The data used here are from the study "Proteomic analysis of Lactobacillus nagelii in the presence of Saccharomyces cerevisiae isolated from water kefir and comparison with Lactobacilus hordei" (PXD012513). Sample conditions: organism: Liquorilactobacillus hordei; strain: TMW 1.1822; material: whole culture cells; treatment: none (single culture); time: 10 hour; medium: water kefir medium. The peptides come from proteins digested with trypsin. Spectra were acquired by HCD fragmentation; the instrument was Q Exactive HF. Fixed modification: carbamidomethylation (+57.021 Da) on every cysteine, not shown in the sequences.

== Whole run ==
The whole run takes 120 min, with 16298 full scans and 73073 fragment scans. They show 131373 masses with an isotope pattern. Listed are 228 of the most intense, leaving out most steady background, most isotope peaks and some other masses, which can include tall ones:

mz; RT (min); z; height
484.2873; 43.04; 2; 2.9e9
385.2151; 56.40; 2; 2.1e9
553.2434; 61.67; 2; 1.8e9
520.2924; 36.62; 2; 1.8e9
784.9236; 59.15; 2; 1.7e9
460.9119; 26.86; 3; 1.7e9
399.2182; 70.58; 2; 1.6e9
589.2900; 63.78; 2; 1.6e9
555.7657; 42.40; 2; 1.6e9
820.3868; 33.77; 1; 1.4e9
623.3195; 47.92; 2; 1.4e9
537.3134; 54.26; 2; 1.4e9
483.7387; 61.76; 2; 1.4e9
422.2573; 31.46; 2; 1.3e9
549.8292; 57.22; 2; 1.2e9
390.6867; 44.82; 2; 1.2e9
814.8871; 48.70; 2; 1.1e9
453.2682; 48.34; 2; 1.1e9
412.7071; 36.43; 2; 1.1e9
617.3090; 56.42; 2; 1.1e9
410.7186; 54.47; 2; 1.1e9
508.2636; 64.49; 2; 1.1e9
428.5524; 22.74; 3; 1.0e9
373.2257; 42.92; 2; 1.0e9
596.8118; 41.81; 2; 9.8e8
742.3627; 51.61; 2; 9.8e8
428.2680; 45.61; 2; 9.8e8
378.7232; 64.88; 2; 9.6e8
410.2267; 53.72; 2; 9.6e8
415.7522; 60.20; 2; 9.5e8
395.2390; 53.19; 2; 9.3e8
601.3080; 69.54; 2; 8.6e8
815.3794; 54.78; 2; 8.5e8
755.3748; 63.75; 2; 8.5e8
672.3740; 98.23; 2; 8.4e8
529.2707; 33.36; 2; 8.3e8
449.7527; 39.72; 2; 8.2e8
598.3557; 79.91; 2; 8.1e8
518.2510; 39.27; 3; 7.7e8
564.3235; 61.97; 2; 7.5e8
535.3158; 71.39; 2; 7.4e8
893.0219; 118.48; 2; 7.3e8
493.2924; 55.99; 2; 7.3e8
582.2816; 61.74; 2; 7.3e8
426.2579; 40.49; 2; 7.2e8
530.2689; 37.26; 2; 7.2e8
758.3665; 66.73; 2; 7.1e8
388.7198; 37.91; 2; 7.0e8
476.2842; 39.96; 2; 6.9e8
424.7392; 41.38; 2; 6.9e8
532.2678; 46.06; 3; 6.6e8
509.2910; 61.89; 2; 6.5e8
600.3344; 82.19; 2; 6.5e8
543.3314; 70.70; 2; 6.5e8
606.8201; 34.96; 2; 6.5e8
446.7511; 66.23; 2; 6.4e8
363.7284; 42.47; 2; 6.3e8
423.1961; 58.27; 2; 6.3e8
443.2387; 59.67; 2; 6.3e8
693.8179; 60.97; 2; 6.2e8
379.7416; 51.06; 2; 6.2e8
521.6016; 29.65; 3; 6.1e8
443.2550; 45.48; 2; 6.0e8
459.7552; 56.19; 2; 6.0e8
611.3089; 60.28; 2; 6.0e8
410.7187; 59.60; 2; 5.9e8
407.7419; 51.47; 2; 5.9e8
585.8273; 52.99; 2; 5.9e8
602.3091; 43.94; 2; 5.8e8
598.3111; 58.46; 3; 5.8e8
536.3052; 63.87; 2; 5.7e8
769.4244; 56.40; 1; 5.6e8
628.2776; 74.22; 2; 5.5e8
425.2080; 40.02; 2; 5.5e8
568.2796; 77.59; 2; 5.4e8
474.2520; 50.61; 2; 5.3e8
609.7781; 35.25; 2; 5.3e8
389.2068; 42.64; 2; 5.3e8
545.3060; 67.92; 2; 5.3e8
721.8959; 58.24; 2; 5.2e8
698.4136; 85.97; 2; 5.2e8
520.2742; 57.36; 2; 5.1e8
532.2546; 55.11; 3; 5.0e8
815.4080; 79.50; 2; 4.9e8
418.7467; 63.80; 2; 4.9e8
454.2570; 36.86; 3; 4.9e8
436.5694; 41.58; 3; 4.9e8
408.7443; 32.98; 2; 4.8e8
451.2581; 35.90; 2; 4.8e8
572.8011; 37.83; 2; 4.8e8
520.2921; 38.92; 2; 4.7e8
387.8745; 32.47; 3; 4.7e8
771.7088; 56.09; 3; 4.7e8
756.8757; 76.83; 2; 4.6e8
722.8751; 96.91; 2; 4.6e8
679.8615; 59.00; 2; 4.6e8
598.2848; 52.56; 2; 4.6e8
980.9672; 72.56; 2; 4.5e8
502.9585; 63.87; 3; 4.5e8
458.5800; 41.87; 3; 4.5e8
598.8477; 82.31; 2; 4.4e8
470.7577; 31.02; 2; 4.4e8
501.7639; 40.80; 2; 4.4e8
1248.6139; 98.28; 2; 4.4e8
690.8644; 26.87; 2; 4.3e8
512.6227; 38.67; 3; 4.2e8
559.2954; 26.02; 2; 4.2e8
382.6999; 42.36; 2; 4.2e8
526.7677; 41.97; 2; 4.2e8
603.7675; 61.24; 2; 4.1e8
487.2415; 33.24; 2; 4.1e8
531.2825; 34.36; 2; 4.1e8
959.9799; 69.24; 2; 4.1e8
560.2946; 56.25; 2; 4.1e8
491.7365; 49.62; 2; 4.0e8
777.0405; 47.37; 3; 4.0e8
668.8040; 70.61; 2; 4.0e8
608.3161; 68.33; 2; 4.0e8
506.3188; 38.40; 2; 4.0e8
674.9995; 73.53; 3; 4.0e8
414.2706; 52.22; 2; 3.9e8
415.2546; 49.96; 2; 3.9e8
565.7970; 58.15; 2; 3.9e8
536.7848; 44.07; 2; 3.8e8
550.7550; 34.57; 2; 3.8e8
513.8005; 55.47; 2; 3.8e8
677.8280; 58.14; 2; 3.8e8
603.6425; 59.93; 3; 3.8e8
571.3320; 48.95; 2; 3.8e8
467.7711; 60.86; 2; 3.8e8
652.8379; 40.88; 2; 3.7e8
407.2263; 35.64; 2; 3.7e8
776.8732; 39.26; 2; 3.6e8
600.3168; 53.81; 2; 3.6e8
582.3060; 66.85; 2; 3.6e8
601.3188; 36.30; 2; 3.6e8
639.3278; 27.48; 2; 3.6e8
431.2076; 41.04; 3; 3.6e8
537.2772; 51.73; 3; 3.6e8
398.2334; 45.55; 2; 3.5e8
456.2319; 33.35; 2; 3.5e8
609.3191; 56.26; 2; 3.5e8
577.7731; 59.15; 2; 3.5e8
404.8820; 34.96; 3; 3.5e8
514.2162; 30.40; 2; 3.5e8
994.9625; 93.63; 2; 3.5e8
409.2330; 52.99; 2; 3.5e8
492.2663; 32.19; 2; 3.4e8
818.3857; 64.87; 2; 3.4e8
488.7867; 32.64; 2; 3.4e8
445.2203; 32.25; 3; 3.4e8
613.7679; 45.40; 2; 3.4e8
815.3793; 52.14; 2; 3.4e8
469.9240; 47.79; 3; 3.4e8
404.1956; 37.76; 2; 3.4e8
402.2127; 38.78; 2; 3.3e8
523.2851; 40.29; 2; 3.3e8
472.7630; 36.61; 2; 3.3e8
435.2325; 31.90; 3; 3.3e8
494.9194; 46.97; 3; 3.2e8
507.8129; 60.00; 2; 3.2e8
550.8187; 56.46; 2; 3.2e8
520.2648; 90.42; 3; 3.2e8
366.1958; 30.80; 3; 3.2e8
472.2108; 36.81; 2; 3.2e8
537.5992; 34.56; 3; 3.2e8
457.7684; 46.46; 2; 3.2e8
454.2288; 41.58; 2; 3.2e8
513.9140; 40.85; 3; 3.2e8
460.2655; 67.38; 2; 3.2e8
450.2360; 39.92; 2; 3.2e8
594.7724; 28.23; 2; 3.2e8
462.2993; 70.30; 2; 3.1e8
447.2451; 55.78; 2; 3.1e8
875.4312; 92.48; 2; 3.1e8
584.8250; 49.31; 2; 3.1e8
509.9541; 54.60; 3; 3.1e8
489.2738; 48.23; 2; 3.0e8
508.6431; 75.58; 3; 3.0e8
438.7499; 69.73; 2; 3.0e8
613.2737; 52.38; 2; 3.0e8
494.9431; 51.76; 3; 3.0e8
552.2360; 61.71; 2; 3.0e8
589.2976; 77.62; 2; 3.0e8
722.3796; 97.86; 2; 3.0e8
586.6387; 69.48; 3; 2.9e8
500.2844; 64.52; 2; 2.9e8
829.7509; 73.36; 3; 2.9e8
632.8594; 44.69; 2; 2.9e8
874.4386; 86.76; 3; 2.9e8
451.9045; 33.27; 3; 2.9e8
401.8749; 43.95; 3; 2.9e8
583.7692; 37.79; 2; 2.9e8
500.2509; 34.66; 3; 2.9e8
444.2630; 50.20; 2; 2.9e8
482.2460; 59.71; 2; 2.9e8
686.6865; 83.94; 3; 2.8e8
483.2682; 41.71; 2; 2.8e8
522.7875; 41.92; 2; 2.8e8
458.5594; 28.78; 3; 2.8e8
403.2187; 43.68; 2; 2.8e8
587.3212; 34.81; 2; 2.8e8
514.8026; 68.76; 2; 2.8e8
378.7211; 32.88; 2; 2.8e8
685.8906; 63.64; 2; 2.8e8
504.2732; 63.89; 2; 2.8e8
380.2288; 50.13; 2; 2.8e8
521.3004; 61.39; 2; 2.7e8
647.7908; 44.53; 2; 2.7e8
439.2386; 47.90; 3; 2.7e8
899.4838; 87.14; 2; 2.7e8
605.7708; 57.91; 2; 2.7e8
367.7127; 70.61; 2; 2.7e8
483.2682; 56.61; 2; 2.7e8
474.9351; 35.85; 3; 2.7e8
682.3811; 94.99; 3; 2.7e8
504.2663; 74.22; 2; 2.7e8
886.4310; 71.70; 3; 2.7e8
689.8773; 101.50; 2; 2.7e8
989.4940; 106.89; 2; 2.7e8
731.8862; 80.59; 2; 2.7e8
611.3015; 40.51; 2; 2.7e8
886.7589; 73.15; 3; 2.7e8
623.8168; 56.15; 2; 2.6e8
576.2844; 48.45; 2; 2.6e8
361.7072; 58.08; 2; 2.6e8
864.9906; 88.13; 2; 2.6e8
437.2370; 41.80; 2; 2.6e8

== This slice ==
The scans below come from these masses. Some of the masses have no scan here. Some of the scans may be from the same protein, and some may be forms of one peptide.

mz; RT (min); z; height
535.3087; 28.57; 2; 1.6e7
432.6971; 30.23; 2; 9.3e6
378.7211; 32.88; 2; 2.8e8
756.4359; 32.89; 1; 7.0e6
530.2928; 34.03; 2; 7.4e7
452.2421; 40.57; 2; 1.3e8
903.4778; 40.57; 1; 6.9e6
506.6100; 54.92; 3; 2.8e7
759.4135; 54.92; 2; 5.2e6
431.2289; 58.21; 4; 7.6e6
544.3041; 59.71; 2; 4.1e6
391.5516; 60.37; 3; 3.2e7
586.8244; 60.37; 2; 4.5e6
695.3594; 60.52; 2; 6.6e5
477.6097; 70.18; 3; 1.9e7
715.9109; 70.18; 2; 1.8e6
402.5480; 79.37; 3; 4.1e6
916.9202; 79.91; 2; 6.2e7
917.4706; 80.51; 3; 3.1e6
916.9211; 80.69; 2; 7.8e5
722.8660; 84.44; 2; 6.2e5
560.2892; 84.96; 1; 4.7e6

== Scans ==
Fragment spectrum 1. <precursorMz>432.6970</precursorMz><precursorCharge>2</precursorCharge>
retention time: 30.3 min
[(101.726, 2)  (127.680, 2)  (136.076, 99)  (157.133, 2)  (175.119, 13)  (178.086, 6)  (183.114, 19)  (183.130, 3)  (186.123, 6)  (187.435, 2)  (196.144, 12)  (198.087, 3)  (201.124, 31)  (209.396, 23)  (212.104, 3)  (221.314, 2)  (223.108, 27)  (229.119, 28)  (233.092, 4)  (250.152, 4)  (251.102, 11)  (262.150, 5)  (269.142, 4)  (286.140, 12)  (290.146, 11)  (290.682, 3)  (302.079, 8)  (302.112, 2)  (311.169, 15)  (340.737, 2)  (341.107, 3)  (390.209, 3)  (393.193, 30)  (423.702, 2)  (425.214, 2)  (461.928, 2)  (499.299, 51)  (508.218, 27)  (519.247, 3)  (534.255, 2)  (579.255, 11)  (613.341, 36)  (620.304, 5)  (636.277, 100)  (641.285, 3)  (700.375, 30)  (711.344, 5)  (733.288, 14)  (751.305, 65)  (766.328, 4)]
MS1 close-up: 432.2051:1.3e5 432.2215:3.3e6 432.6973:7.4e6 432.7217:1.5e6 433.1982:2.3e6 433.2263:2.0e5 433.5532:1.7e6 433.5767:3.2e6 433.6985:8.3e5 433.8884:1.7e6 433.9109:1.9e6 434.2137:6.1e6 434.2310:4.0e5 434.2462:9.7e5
Labelled peaks: y1 +R (175.119); y2 +S (262.150); y3 +M (393.193); y4 +D (508.218); y5 +A (579.255); y6 +G (636.277); y7 +N[+0.9840] (751.305); b2 +LN[+0.9840] (229.119); b3 +G (286.140); y7-H2O (733.288); a2 (201.124)
Candidate peptides:
1) LN[+0.9840]GADMSR [99%]

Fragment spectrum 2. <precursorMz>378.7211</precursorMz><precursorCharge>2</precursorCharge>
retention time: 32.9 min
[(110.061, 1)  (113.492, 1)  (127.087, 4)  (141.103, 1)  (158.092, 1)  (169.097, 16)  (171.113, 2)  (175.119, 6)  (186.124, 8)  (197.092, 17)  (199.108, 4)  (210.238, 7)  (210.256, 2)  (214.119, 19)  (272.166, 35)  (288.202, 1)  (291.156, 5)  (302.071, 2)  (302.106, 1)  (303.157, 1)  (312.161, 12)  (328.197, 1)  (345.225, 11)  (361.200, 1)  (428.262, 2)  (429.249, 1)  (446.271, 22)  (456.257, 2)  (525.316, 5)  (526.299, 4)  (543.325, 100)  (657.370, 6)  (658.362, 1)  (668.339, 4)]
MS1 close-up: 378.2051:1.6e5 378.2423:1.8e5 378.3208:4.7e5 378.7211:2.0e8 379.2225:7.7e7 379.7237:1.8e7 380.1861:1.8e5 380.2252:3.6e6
Labelled peaks: y1 +R (175.119); y2 +L (288.202); y3 +G (345.225); y4 +T (446.271); y5 +P (543.325); y5(2+) (272.166); y6 +N (657.370); b2 +VN (214.119); y1-NH3 (158.092); y3-NH3 (328.197); y4-H2O (428.262); y4-NH3 (429.249); y5-H2O (525.316); y5-NH3 (526.299); b2-NH3 (197.092); a2 (186.124); GL internal (171.113); PT internal (199.108)
Candidate peptides:
1) VNPTGLR [99%]

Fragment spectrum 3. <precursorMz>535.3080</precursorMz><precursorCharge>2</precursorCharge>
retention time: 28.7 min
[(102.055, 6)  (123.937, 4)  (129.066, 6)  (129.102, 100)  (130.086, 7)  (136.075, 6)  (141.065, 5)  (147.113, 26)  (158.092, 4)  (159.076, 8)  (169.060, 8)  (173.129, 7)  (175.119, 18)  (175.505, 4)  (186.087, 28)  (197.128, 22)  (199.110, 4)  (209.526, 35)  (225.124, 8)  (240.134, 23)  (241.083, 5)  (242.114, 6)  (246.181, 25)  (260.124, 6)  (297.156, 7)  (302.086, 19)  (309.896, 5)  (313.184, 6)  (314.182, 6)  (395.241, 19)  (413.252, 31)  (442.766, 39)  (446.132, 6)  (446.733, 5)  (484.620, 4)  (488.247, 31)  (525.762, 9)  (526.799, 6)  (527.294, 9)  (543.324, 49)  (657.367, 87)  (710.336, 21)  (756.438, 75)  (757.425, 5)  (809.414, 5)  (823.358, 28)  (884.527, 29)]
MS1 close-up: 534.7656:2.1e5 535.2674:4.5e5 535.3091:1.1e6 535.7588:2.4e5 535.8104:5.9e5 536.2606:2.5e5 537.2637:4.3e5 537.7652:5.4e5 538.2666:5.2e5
Relative to scan 2, the neutral mass is about 313.17 Da heavier. Recurring here: scan 2's y1, y5 and y6. Moved by the same mass: that scan's b2 to 527.294 (b5 here).
Labelled peaks: y1 +R (175.119); y5 (543.324); y6 +N (657.367); y7 +V (756.438); y8 +K (884.527); y8(2+) (442.766); b2 +GQ (186.087); b3 +K (314.182); b4 +V (413.252); b5 +N (527.294); b2-NH3 (169.060); b3-NH3 (297.156); b4-H2O (395.241); a2 (158.092); prec-NH3(2+) (526.799); TG-H2O internal (141.065); TG internal (159.076); PT internal (199.110)
Candidate peptides:
1) GQKVNPTGLR [99%]

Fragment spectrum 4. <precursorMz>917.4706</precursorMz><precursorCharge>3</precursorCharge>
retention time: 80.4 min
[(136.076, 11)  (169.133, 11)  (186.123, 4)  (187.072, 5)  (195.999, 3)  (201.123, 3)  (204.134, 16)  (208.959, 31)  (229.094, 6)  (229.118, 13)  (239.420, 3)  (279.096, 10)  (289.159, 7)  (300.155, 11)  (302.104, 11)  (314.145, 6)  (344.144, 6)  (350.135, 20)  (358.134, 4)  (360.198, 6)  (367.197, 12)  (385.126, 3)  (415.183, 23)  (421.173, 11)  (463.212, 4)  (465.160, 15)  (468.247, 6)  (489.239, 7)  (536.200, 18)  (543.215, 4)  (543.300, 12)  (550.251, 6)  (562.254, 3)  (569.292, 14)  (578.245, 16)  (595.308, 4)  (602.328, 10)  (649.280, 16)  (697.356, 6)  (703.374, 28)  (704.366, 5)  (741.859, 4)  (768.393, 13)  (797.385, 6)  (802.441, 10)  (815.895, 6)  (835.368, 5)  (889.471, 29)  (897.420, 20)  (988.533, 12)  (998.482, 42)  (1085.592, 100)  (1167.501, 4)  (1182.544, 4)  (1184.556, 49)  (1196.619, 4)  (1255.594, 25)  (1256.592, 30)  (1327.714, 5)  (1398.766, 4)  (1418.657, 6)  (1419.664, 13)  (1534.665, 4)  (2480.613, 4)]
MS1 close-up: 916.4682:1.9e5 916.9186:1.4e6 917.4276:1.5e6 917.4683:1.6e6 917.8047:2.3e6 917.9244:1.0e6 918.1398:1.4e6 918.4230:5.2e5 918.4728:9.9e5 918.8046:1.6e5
Labelled peaks: y2 +GK (204.134); y3 +Y (367.197); y4 +T (468.247); y5 +T (569.292); y6 +Q (697.356); y7 +A (768.393); y8 +E (897.420); y9 +T (998.482); y10 +W (1184.556); y11 +A (1255.594); y12 +Y (1418.657); b2 +TV (201.123); y2-H2O (186.123); ADI internal (300.155); DID internal (344.144); DYA internal (350.135); ADID internal (415.183); Y immonium (136.076); y11 iso1 (1256.592)
Candidate peptides:
1) TVPLHTLRADIDYAWTEAQTTYGK [90%]

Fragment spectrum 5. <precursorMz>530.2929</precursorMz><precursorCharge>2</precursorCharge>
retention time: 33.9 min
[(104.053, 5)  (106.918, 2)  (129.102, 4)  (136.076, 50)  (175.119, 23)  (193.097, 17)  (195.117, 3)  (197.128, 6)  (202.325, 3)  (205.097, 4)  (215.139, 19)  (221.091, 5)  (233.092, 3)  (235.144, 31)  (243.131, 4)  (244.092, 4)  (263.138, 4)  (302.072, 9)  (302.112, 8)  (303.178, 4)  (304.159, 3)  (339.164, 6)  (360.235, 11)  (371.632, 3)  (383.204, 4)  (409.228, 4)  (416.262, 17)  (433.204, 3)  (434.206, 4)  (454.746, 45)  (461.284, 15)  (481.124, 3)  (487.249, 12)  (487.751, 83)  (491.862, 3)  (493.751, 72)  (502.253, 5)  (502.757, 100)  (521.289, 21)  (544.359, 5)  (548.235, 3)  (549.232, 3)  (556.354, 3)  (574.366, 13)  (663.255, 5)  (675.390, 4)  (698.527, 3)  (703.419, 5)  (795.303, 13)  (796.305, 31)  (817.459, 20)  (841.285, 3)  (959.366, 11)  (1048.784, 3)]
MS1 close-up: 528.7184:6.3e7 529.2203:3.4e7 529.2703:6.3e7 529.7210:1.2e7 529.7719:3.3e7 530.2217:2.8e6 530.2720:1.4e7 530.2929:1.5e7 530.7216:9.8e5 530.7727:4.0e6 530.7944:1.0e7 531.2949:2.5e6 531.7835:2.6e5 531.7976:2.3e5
Labelled peaks: y1 +R (175.119); y3 +GK (360.235); y4 +T (461.284); y5 +L (574.366); y6 +E (703.419); y7 +N (817.459); y7(2+) (409.228); b2 +EL (243.131); y5-H2O (556.354); b3-H2O (339.164); a2 (215.139); prec-H2O(2+) (521.289)
Candidate peptides:
1) ELNELTGKR [99%]

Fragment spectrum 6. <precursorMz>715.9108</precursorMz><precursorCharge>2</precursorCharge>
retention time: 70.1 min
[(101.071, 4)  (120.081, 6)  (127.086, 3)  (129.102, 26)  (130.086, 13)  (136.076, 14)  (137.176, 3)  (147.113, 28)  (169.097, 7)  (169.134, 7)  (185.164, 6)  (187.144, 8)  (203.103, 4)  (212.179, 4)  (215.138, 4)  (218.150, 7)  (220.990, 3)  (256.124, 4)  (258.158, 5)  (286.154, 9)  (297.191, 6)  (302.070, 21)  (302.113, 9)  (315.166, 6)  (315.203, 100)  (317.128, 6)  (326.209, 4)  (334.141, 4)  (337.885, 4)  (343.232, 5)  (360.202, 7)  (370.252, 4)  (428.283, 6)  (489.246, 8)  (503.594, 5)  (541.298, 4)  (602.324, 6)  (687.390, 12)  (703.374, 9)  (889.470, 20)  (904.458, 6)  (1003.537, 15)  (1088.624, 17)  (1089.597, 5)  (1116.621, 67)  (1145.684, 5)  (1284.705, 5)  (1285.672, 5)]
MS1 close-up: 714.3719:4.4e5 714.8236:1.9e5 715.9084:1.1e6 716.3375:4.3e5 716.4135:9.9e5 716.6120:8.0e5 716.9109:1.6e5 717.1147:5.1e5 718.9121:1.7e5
Labelled peaks: y1 +K (147.113); y2 +A (218.150); y3 +P (315.203); y4 +L (428.283); y10 (1145.684); b2 +VW (286.154); b7 (904.458); b8 +V (1003.537); b9 +L (1116.621); b11 +PA (1284.705); y1-H2O (129.102); y1-NH3 (130.086); y3-H2O (297.191); a2 (258.158); a9 (1088.624); PA internal (169.097); Y immonium (136.076)
Candidate peptides:
1) VWIYRGEVLPAK [99%]

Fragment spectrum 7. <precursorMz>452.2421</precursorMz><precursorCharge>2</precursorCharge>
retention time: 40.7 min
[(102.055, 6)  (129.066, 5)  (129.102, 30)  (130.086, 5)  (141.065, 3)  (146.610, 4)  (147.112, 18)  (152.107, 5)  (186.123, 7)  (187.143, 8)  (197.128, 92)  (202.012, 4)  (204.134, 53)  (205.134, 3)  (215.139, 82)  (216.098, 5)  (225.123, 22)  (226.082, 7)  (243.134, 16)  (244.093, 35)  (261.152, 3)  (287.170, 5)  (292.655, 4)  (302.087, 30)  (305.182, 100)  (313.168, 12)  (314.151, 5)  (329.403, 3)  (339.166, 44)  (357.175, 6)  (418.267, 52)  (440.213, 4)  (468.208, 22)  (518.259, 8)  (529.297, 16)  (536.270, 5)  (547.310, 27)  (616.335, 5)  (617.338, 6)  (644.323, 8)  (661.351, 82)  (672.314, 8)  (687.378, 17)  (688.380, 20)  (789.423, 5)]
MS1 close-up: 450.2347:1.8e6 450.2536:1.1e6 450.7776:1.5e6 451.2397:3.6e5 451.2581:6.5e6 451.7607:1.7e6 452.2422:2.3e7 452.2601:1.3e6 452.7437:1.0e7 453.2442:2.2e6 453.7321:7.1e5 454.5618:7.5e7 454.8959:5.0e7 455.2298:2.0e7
Compared with scan 5, this peptide measures about 156.10 Da lighter. Shared peaks include scan 5's b2. Moved by the same mass: scan 5's y3 to 204.134 (y2 here), y4 to 305.182 (y3 here), y5 to 418.267 (y4 here), y6 to 547.310 (y5 here), y7 to 661.351 (y6 here).
Labelled peaks: y1 +K (147.112); y2 +G (204.134); y3 +T (305.182); y4 +L (418.267); y5 +E (547.310); y6 +N (661.351); b2 +EL (243.134); b3 +N (357.175); y1-H2O (129.102); y1-NH3 (130.086); y2-H2O (186.123); y3-H2O (287.170); y5-H2O (529.297); y6-NH3 (644.323); b2-H2O (225.123); b3-H2O (339.166); b4-H2O (468.208); a1 (102.055); a2 (215.139); NE-CO internal (216.098); NE-H2O internal (226.082); NE internal (244.093); y2 iso1 (205.134)
Candidate peptides:
1) ELNELTGK [99%]

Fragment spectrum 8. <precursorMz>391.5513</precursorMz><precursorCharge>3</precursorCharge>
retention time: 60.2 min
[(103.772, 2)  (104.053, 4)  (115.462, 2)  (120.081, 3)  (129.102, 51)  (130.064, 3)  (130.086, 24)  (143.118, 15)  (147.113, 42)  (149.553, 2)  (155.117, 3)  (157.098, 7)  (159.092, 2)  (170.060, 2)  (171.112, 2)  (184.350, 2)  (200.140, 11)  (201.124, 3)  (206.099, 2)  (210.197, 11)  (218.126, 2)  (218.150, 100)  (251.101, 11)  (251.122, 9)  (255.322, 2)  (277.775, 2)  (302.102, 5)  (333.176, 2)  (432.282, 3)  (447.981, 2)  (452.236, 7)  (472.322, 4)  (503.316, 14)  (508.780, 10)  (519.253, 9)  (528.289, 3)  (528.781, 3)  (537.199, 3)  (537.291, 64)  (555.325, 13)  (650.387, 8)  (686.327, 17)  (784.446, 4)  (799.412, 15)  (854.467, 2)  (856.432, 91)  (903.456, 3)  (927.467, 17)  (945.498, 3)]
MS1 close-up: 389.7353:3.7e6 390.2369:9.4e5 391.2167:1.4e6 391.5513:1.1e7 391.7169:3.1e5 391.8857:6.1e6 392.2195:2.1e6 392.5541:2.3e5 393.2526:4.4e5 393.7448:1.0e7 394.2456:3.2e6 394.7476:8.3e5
Labelled peaks: y1 +K (147.113); y2 +A (218.150); y3 +D (333.176); y4 +W (519.253); y7 +IRD (903.456); y7(2+) (452.236); y8(2+) +I (508.780); y9(2+) +G (537.291); b2 +VG (157.098); y1-NH3 (130.086); y2-H2O (200.140); y2-NH3 (201.124); y4-H2O(2+) (251.122); y9-H2O(2+) (528.289); y9-NH3(2+) (528.781); a2 (129.102); GI-CO internal (143.118); GI internal (171.112); W immonium (159.092)
Candidate peptides:
1) VGIIRDWDAK [99%]

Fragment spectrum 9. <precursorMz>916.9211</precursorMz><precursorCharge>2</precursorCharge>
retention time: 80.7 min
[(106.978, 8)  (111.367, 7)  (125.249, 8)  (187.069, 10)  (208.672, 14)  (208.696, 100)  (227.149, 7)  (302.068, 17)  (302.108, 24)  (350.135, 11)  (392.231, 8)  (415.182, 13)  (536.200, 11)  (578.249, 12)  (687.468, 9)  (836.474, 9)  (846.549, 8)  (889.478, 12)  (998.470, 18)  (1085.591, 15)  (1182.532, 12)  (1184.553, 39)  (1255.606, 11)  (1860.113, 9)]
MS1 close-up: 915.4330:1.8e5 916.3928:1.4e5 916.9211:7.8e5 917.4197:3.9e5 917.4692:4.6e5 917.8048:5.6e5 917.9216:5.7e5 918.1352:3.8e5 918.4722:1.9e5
Relative to scan 4, the neutral mass is about 917.56 Da lighter. Shared peaks include that scan's y9, y10 and y11.
Labelled peaks: y9 (998.470); y10 +W (1184.553); y11 +A (1255.606); b2 +AD (187.069); b4 +ID (415.182); b5 +Y (578.249); DYA internal (350.135)
Candidate peptides:
1) ADIDYAWTEAQTTYGK [90%]

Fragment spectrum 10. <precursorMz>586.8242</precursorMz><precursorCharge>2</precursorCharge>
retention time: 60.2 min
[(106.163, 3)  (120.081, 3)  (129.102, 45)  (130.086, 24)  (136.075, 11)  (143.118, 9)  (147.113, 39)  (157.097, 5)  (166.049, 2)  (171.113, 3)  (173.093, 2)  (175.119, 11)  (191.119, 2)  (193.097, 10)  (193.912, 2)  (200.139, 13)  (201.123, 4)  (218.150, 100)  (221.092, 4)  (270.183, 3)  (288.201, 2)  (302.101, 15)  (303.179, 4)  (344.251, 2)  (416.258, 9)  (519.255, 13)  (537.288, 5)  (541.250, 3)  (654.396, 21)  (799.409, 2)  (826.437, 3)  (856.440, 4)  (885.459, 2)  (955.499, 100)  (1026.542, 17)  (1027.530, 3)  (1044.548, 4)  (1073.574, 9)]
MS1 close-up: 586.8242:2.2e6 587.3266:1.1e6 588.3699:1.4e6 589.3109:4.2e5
Same neutral mass as scan 8, at another charge and at about the same time. Shared peaks include scan 8's b2, y1, y2, y4 and y9(2+).
Labelled peaks: y1 +K (147.113); y2 +A (218.150); y4 +WD (519.255); y9 (1073.574); y9(2+) (537.288); b2 +VG (157.097); b3 +I (270.183); b6 +IRD (654.396); b8 +WD (955.499); b9 +A (1026.542); y1-NH3 (130.086); y2-H2O (200.139); y2-NH3 (201.123); y7-H2O (885.459); a2 (129.102); GI-CO internal (143.118); GI internal (171.113)
Candidate peptides:
1) VGIIRDWDAK [99%]

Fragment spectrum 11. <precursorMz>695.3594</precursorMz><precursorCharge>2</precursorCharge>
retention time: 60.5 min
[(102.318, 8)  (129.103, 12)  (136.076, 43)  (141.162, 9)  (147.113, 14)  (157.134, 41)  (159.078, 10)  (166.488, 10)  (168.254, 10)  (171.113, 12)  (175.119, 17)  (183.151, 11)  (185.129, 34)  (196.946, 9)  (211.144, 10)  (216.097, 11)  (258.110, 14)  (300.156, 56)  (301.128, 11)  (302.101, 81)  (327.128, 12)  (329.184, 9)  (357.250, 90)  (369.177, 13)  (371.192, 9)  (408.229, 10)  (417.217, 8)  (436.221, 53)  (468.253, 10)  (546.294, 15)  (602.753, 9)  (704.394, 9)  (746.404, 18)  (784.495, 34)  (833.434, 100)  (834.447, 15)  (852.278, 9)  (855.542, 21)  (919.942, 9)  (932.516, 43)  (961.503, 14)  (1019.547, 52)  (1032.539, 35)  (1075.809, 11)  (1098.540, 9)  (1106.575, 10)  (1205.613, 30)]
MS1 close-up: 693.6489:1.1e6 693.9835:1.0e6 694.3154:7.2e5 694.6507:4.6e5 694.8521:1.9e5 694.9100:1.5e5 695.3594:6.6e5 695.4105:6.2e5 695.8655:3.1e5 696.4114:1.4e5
Labelled peaks: y1 +R (175.119); y4 +EIE (546.294); y6 +TV (746.404); y7 +S (833.434); y7(2+) (417.217); y8 +V (932.516); y9 +S (1019.547); y11 +DA (1205.613); b2 +LA (185.129); b3 +D (300.156); b4 +A (371.192); a2 (157.134); ADA internal (258.110)
Candidate peptides:
1) LADASVSTVEIER [90%]

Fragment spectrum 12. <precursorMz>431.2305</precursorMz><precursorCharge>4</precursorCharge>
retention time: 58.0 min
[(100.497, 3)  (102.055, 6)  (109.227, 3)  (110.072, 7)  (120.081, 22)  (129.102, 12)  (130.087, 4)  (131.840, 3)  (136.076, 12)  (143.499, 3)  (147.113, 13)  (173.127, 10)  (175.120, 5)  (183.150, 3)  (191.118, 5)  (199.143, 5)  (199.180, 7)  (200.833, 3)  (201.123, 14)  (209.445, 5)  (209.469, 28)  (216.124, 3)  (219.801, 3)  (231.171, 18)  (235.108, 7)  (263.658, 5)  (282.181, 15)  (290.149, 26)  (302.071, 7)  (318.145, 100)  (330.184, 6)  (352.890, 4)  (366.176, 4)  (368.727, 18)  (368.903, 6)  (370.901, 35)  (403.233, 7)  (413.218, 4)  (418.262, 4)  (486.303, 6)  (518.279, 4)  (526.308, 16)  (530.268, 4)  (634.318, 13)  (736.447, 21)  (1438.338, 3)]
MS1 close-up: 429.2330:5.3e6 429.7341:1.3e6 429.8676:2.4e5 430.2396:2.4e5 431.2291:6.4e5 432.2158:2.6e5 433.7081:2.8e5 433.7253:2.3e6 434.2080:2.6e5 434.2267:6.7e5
Labelled peaks: y1 +R (175.120); y4 +HTL (526.308); y4(2+) (263.658); y6 +PL (736.447); y6(2+) (368.727); y7(2+) +V (418.262); b3 +VEH (366.176); a2 (201.123); E immonium (102.055); H immonium (110.072); F immonium (120.081)
Candidate peptides:
1) VEHFSEGTVPLHTLR [90%]

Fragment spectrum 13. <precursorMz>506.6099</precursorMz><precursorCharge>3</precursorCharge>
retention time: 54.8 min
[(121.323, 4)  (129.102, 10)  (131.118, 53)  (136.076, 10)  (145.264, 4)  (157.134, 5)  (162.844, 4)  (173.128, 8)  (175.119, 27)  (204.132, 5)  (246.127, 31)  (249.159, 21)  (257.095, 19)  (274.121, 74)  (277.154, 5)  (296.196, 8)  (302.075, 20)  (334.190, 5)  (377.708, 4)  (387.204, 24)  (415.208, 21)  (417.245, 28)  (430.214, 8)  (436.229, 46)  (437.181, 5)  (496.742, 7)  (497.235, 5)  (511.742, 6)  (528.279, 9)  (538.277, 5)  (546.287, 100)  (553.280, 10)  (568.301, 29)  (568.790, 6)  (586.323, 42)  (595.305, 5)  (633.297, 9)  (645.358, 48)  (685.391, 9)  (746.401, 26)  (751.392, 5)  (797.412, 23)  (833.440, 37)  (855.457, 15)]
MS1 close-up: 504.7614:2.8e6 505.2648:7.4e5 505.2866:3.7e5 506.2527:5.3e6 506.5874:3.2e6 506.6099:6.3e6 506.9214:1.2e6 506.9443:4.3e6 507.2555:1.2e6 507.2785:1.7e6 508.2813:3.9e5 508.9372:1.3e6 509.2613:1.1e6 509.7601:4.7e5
Compared with scan 11, the neutral mass is about 128.10 Da heavier. Recurring here: scan 11's y1, y4, y6 and y7.
Labelled peaks: y1 +R (175.119); y3 +IE (417.245); y4 +E (546.287); y5 +V (645.358); y6 +T (746.401); y7 +S (833.440); b6 (586.323); b7 +V (685.391); y4-H2O (528.279); b3-NH3 (296.196); b6-H2O (568.301); b7-H2O(2+) (334.190); b8-H2O(2+) (377.708); b9-H2O (855.457)
Candidate peptides:
1) KLADASVSTVEIER [99%]

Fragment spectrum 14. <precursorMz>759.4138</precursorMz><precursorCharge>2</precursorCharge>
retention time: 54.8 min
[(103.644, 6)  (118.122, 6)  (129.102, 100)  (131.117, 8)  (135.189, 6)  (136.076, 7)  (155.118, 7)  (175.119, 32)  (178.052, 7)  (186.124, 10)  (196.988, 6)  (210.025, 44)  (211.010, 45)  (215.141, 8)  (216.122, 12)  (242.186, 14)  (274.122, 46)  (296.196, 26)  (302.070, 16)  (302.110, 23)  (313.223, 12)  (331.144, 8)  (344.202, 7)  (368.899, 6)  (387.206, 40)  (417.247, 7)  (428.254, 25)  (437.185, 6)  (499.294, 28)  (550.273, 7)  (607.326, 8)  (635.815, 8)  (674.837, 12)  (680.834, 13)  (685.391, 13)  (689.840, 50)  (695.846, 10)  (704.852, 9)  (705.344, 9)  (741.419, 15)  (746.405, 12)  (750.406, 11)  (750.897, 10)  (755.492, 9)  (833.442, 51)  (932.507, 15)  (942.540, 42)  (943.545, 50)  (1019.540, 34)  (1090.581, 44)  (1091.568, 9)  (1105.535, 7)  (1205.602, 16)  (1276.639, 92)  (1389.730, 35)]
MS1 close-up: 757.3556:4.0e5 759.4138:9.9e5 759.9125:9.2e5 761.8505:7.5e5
Same neutral mass as scan 13, at another charge and at about the same time. Recurring here: that scan's b7, y1, y3, y6 and y7.
Labelled peaks: y1 +R (175.119); y3 +IE (417.247); y6 +TVE (746.405); y7 +S (833.442); y8 +V (932.507); y9 +S (1019.540); y10 +A (1090.581); y11 +D (1205.602); y12 +A (1276.639); y13 +L (1389.730); b2 +KL (242.186); b3 +A (313.223); b4 +D (428.254); b5 +A (499.294); b7 +SV (685.391); b3-NH3 (296.196); prec-H2O(2+) (750.406); prec-NH3(2+) (750.897)
Candidate peptides:
1) KLADASVSTVEIER [99%]

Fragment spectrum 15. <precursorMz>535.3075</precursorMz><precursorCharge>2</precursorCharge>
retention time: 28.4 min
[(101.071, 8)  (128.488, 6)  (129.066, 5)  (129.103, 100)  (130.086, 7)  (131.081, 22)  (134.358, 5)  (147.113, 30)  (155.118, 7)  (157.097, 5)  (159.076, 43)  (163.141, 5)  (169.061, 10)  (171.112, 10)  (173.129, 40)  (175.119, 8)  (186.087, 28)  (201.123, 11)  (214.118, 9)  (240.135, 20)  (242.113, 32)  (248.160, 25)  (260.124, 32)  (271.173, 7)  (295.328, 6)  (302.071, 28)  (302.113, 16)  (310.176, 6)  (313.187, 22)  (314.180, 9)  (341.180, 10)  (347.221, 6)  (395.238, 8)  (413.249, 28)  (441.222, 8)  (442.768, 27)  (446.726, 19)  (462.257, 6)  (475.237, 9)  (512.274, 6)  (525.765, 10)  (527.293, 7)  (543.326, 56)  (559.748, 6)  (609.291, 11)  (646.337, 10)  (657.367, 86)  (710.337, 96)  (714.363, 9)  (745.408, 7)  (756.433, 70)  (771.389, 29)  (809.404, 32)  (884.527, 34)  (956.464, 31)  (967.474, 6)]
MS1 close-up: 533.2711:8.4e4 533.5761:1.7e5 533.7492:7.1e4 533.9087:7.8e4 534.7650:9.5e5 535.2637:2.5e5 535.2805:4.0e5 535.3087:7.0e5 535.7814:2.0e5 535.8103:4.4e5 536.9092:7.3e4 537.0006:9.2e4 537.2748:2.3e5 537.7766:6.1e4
Same precursor as scan 3 and at about the same time. The peaks in common include that scan's b4, b5, y1, y5, y6, y7, y8 and y8(2+).
Labelled peaks: y1 +R (175.119); y5 (543.326); y6 +N (657.367); y7 +V (756.433); y8 +K (884.527); y8(2+) (442.768); b2 +GQ (186.087); b3 +K (314.180); b4 +V (413.249); b5 +N (527.293); y2-NH3 (271.173); b2-NH3 (169.061); b4-H2O (395.238); Q immonium (101.071)
Candidate peptides:
1) GQKVNPTGLR [99%]
Probably mixed in: TGTVTM[+15.9949]DVTK, 2+, precursor 534.77. Ions: y1 (147.113); b2 (159.076); y2 (248.160); b3 (260.124); y4 (462.257); y5 (609.291); y6 (710.337); y7 (809.404); y9 (967.474)

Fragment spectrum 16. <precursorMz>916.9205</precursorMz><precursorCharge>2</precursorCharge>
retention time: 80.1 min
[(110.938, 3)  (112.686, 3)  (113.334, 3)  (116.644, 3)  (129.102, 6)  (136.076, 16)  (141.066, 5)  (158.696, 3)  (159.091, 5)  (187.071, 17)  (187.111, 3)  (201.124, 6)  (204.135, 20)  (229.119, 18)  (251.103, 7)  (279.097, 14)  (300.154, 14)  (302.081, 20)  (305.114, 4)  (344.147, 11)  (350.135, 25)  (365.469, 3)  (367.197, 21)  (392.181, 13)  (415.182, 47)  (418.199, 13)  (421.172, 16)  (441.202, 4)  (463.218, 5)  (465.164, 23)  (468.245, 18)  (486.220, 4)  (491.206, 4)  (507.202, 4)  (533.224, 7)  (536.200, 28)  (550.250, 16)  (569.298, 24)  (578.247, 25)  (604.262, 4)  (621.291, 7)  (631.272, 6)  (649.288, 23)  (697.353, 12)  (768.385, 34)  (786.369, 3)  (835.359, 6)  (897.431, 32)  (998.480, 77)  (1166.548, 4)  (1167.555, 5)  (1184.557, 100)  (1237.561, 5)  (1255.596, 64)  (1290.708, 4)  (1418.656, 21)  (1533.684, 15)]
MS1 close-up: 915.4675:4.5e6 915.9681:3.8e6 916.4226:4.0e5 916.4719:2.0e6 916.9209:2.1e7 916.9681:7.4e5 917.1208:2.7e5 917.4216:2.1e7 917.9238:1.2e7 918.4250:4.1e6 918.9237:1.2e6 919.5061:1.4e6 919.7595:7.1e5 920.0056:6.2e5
Same precursor as scan 9. The peaks in common include that scan's b2, b4, b5, y9, y10 and y11.
Labelled peaks: y2 +GK (204.135); y3 +Y (367.197); y4 +T (468.245); y5 +T (569.298); y6 +Q (697.353); y7 +A (768.385); y8 +E (897.431); y9 +T (998.480); y10 +W (1184.557); y11 +A (1255.596); y12 +Y (1418.656); y13 +D (1533.684); b2 +AD (187.071); b3 +I (300.154); b4 +D (415.182); b5 +Y (578.247); b6 +A (649.288); b7 +W (835.359); y1-H2O (129.102); y2-NH3 (187.111); y10-H2O (1166.548); b6-H2O (631.272); a5 (550.250); a6 (621.291); DI-CO internal (201.124); DI internal (229.119); DY-CO internal (251.103); DY internal (279.097); DID internal (344.147); DYA internal (350.135); IDY internal (392.181); IDYA internal (463.218); Y immonium (136.076); W immonium (159.091); y10-H2O iso1 (1167.555)
Candidate peptides:
1) ADIDYAWTEAQTTYGK [99%]

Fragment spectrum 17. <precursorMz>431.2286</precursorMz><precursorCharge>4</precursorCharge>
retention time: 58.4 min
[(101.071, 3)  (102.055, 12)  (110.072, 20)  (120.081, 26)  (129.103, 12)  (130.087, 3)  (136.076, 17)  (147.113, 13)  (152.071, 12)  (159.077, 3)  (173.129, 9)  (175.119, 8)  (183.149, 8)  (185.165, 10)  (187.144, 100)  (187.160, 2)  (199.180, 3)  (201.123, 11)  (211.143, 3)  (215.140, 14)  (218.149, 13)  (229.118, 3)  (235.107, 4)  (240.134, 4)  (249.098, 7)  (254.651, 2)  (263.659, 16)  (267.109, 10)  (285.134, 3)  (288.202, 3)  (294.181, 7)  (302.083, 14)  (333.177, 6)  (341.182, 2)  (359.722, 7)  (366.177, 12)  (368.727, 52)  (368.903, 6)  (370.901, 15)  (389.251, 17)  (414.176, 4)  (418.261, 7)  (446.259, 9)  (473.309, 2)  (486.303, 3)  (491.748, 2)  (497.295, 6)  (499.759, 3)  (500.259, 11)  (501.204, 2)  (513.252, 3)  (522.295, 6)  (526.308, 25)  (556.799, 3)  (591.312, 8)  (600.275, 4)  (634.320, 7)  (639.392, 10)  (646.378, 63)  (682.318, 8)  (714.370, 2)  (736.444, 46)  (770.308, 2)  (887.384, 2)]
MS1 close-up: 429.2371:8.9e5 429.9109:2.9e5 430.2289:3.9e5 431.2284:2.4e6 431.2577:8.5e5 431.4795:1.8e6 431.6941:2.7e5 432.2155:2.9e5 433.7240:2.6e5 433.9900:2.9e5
Same precursor as scan 12 and at about the same time. Shared peaks include scan 12's b3, y1, y4, y4(2+), y6, y6(2+) and y7(2+).
Labelled peaks: y1 +R (175.119); y2 +L (288.202); y3 +T (389.251); y4 +H (526.308); y4(2+) (263.659); y5 +L (639.392); y6 +P (736.444); y6(2+) (368.727); y7(2+) +V (418.261); y9(2+) +GT (497.295); b2 +VE (229.118); b3 +H (366.177); b5 +FS (600.275); b8 +EGT (887.384); y4-H2O(2+) (254.651); y6-H2O(2+) (359.722); a2 (201.123); EHF internal (414.176); E immonium (102.055); H immonium (110.072); F immonium (120.081)
Candidate peptides:
1) VEHFSEGTVPLHTLR [99%]

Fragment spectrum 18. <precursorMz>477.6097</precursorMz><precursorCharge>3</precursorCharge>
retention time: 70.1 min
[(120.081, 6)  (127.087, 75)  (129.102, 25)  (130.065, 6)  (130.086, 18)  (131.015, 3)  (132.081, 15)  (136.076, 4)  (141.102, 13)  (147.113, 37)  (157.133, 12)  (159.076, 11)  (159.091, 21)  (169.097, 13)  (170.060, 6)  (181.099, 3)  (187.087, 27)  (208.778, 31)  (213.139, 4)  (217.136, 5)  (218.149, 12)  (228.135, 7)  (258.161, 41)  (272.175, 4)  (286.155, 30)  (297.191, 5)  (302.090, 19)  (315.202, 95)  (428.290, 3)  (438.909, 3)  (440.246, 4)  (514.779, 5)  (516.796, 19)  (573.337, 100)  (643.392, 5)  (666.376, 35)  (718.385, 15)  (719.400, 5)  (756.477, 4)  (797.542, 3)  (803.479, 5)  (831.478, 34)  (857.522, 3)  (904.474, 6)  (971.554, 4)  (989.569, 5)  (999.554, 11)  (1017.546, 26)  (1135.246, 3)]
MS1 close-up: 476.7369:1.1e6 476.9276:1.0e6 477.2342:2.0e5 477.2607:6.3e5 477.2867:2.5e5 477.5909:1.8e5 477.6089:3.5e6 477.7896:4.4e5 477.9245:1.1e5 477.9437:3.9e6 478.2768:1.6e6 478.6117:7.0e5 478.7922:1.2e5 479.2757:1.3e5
Same neutral mass as scan 6, in a different charge state and at about the same time. Shared peaks include that scan's b2, b7, y1, y2, y3 and y4.
Labelled peaks: y1 +K (147.113); y2 +A (218.149); y3 +P (315.202); y4 +L (428.290); y9(2+) (516.796); y10(2+) +I (573.337); y11(2+) +W (666.376); b2 +VW (286.155); b7 (904.474); y1-H2O (129.102); y1-NH3 (130.086); y3-H2O (297.191); a2 (258.161); PA-CO internal (141.102); PA internal (169.097); Y immonium (136.076); W immonium (159.091)
Candidate peptides:
1) VWIYRGEVLPAK [99%]

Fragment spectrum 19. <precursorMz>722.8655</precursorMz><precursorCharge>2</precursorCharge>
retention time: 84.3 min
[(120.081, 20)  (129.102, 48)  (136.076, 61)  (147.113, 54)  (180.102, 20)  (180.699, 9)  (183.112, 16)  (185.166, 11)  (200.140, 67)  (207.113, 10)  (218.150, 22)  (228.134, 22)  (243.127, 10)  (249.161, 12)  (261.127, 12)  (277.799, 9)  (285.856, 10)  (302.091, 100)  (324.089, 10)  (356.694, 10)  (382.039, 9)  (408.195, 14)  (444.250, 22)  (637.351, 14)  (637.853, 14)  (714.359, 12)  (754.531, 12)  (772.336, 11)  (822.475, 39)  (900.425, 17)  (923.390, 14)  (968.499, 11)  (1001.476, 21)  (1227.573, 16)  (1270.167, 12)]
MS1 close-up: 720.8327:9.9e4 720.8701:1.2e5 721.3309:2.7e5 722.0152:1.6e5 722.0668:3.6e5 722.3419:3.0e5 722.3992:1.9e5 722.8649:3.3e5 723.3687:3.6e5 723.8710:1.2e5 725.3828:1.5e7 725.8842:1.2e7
Labelled peaks: nothing assigned
Candidate peptides: no reliable match

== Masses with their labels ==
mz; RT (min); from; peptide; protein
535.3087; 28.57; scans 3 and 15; GQKVNPTGLR; rpsC
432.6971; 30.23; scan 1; LN[+0.9840]GADMSR; rpsC
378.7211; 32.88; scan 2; VNPTGLR; rpsC
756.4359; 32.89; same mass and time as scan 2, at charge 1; VNPTGLR; rpsC
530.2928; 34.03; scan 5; ELNELTGKR; rpsC
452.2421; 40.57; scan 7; ELNELTGK; rpsC
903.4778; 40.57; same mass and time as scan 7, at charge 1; ELNELTGK; rpsC
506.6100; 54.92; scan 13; KLADASVSTVEIER; rpsC
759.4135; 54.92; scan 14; KLADASVSTVEIER; rpsC
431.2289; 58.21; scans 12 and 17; VEHFSEGTVPLHTLR; rpsC
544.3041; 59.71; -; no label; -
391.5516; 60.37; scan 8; VGIIRDWDAK; rpsC
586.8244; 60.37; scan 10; VGIIRDWDAK; rpsC
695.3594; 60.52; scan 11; LADASVSTVEIER; rpsC
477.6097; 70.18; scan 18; VWIYRGEVLPAK; rpsC
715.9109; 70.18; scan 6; VWIYRGEVLPAK; rpsC
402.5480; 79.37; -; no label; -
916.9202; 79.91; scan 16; ADIDYAWTEAQTTYGK; rpsC
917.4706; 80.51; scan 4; TVPLHTLRADIDYAWTEAQTTYGK; rpsC
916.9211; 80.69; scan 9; ADIDYAWTEAQTTYGK; rpsC
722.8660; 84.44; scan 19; no label; -
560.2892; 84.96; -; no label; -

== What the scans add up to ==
- Scans 1, 2, 3, 4, 5, 6, 7, 8, 9, 10, 11, 12, 13, 14, 15, 16, 17 and 18: 12 peptides of Small ribosomal subunit protein uS3 (rpsC, A0A3Q8CXY8, Liquorilactobacillus hordei). These scans cover residues 2-21, 45-58, 89-97, 156-194 and 199-210 of its 218 residues.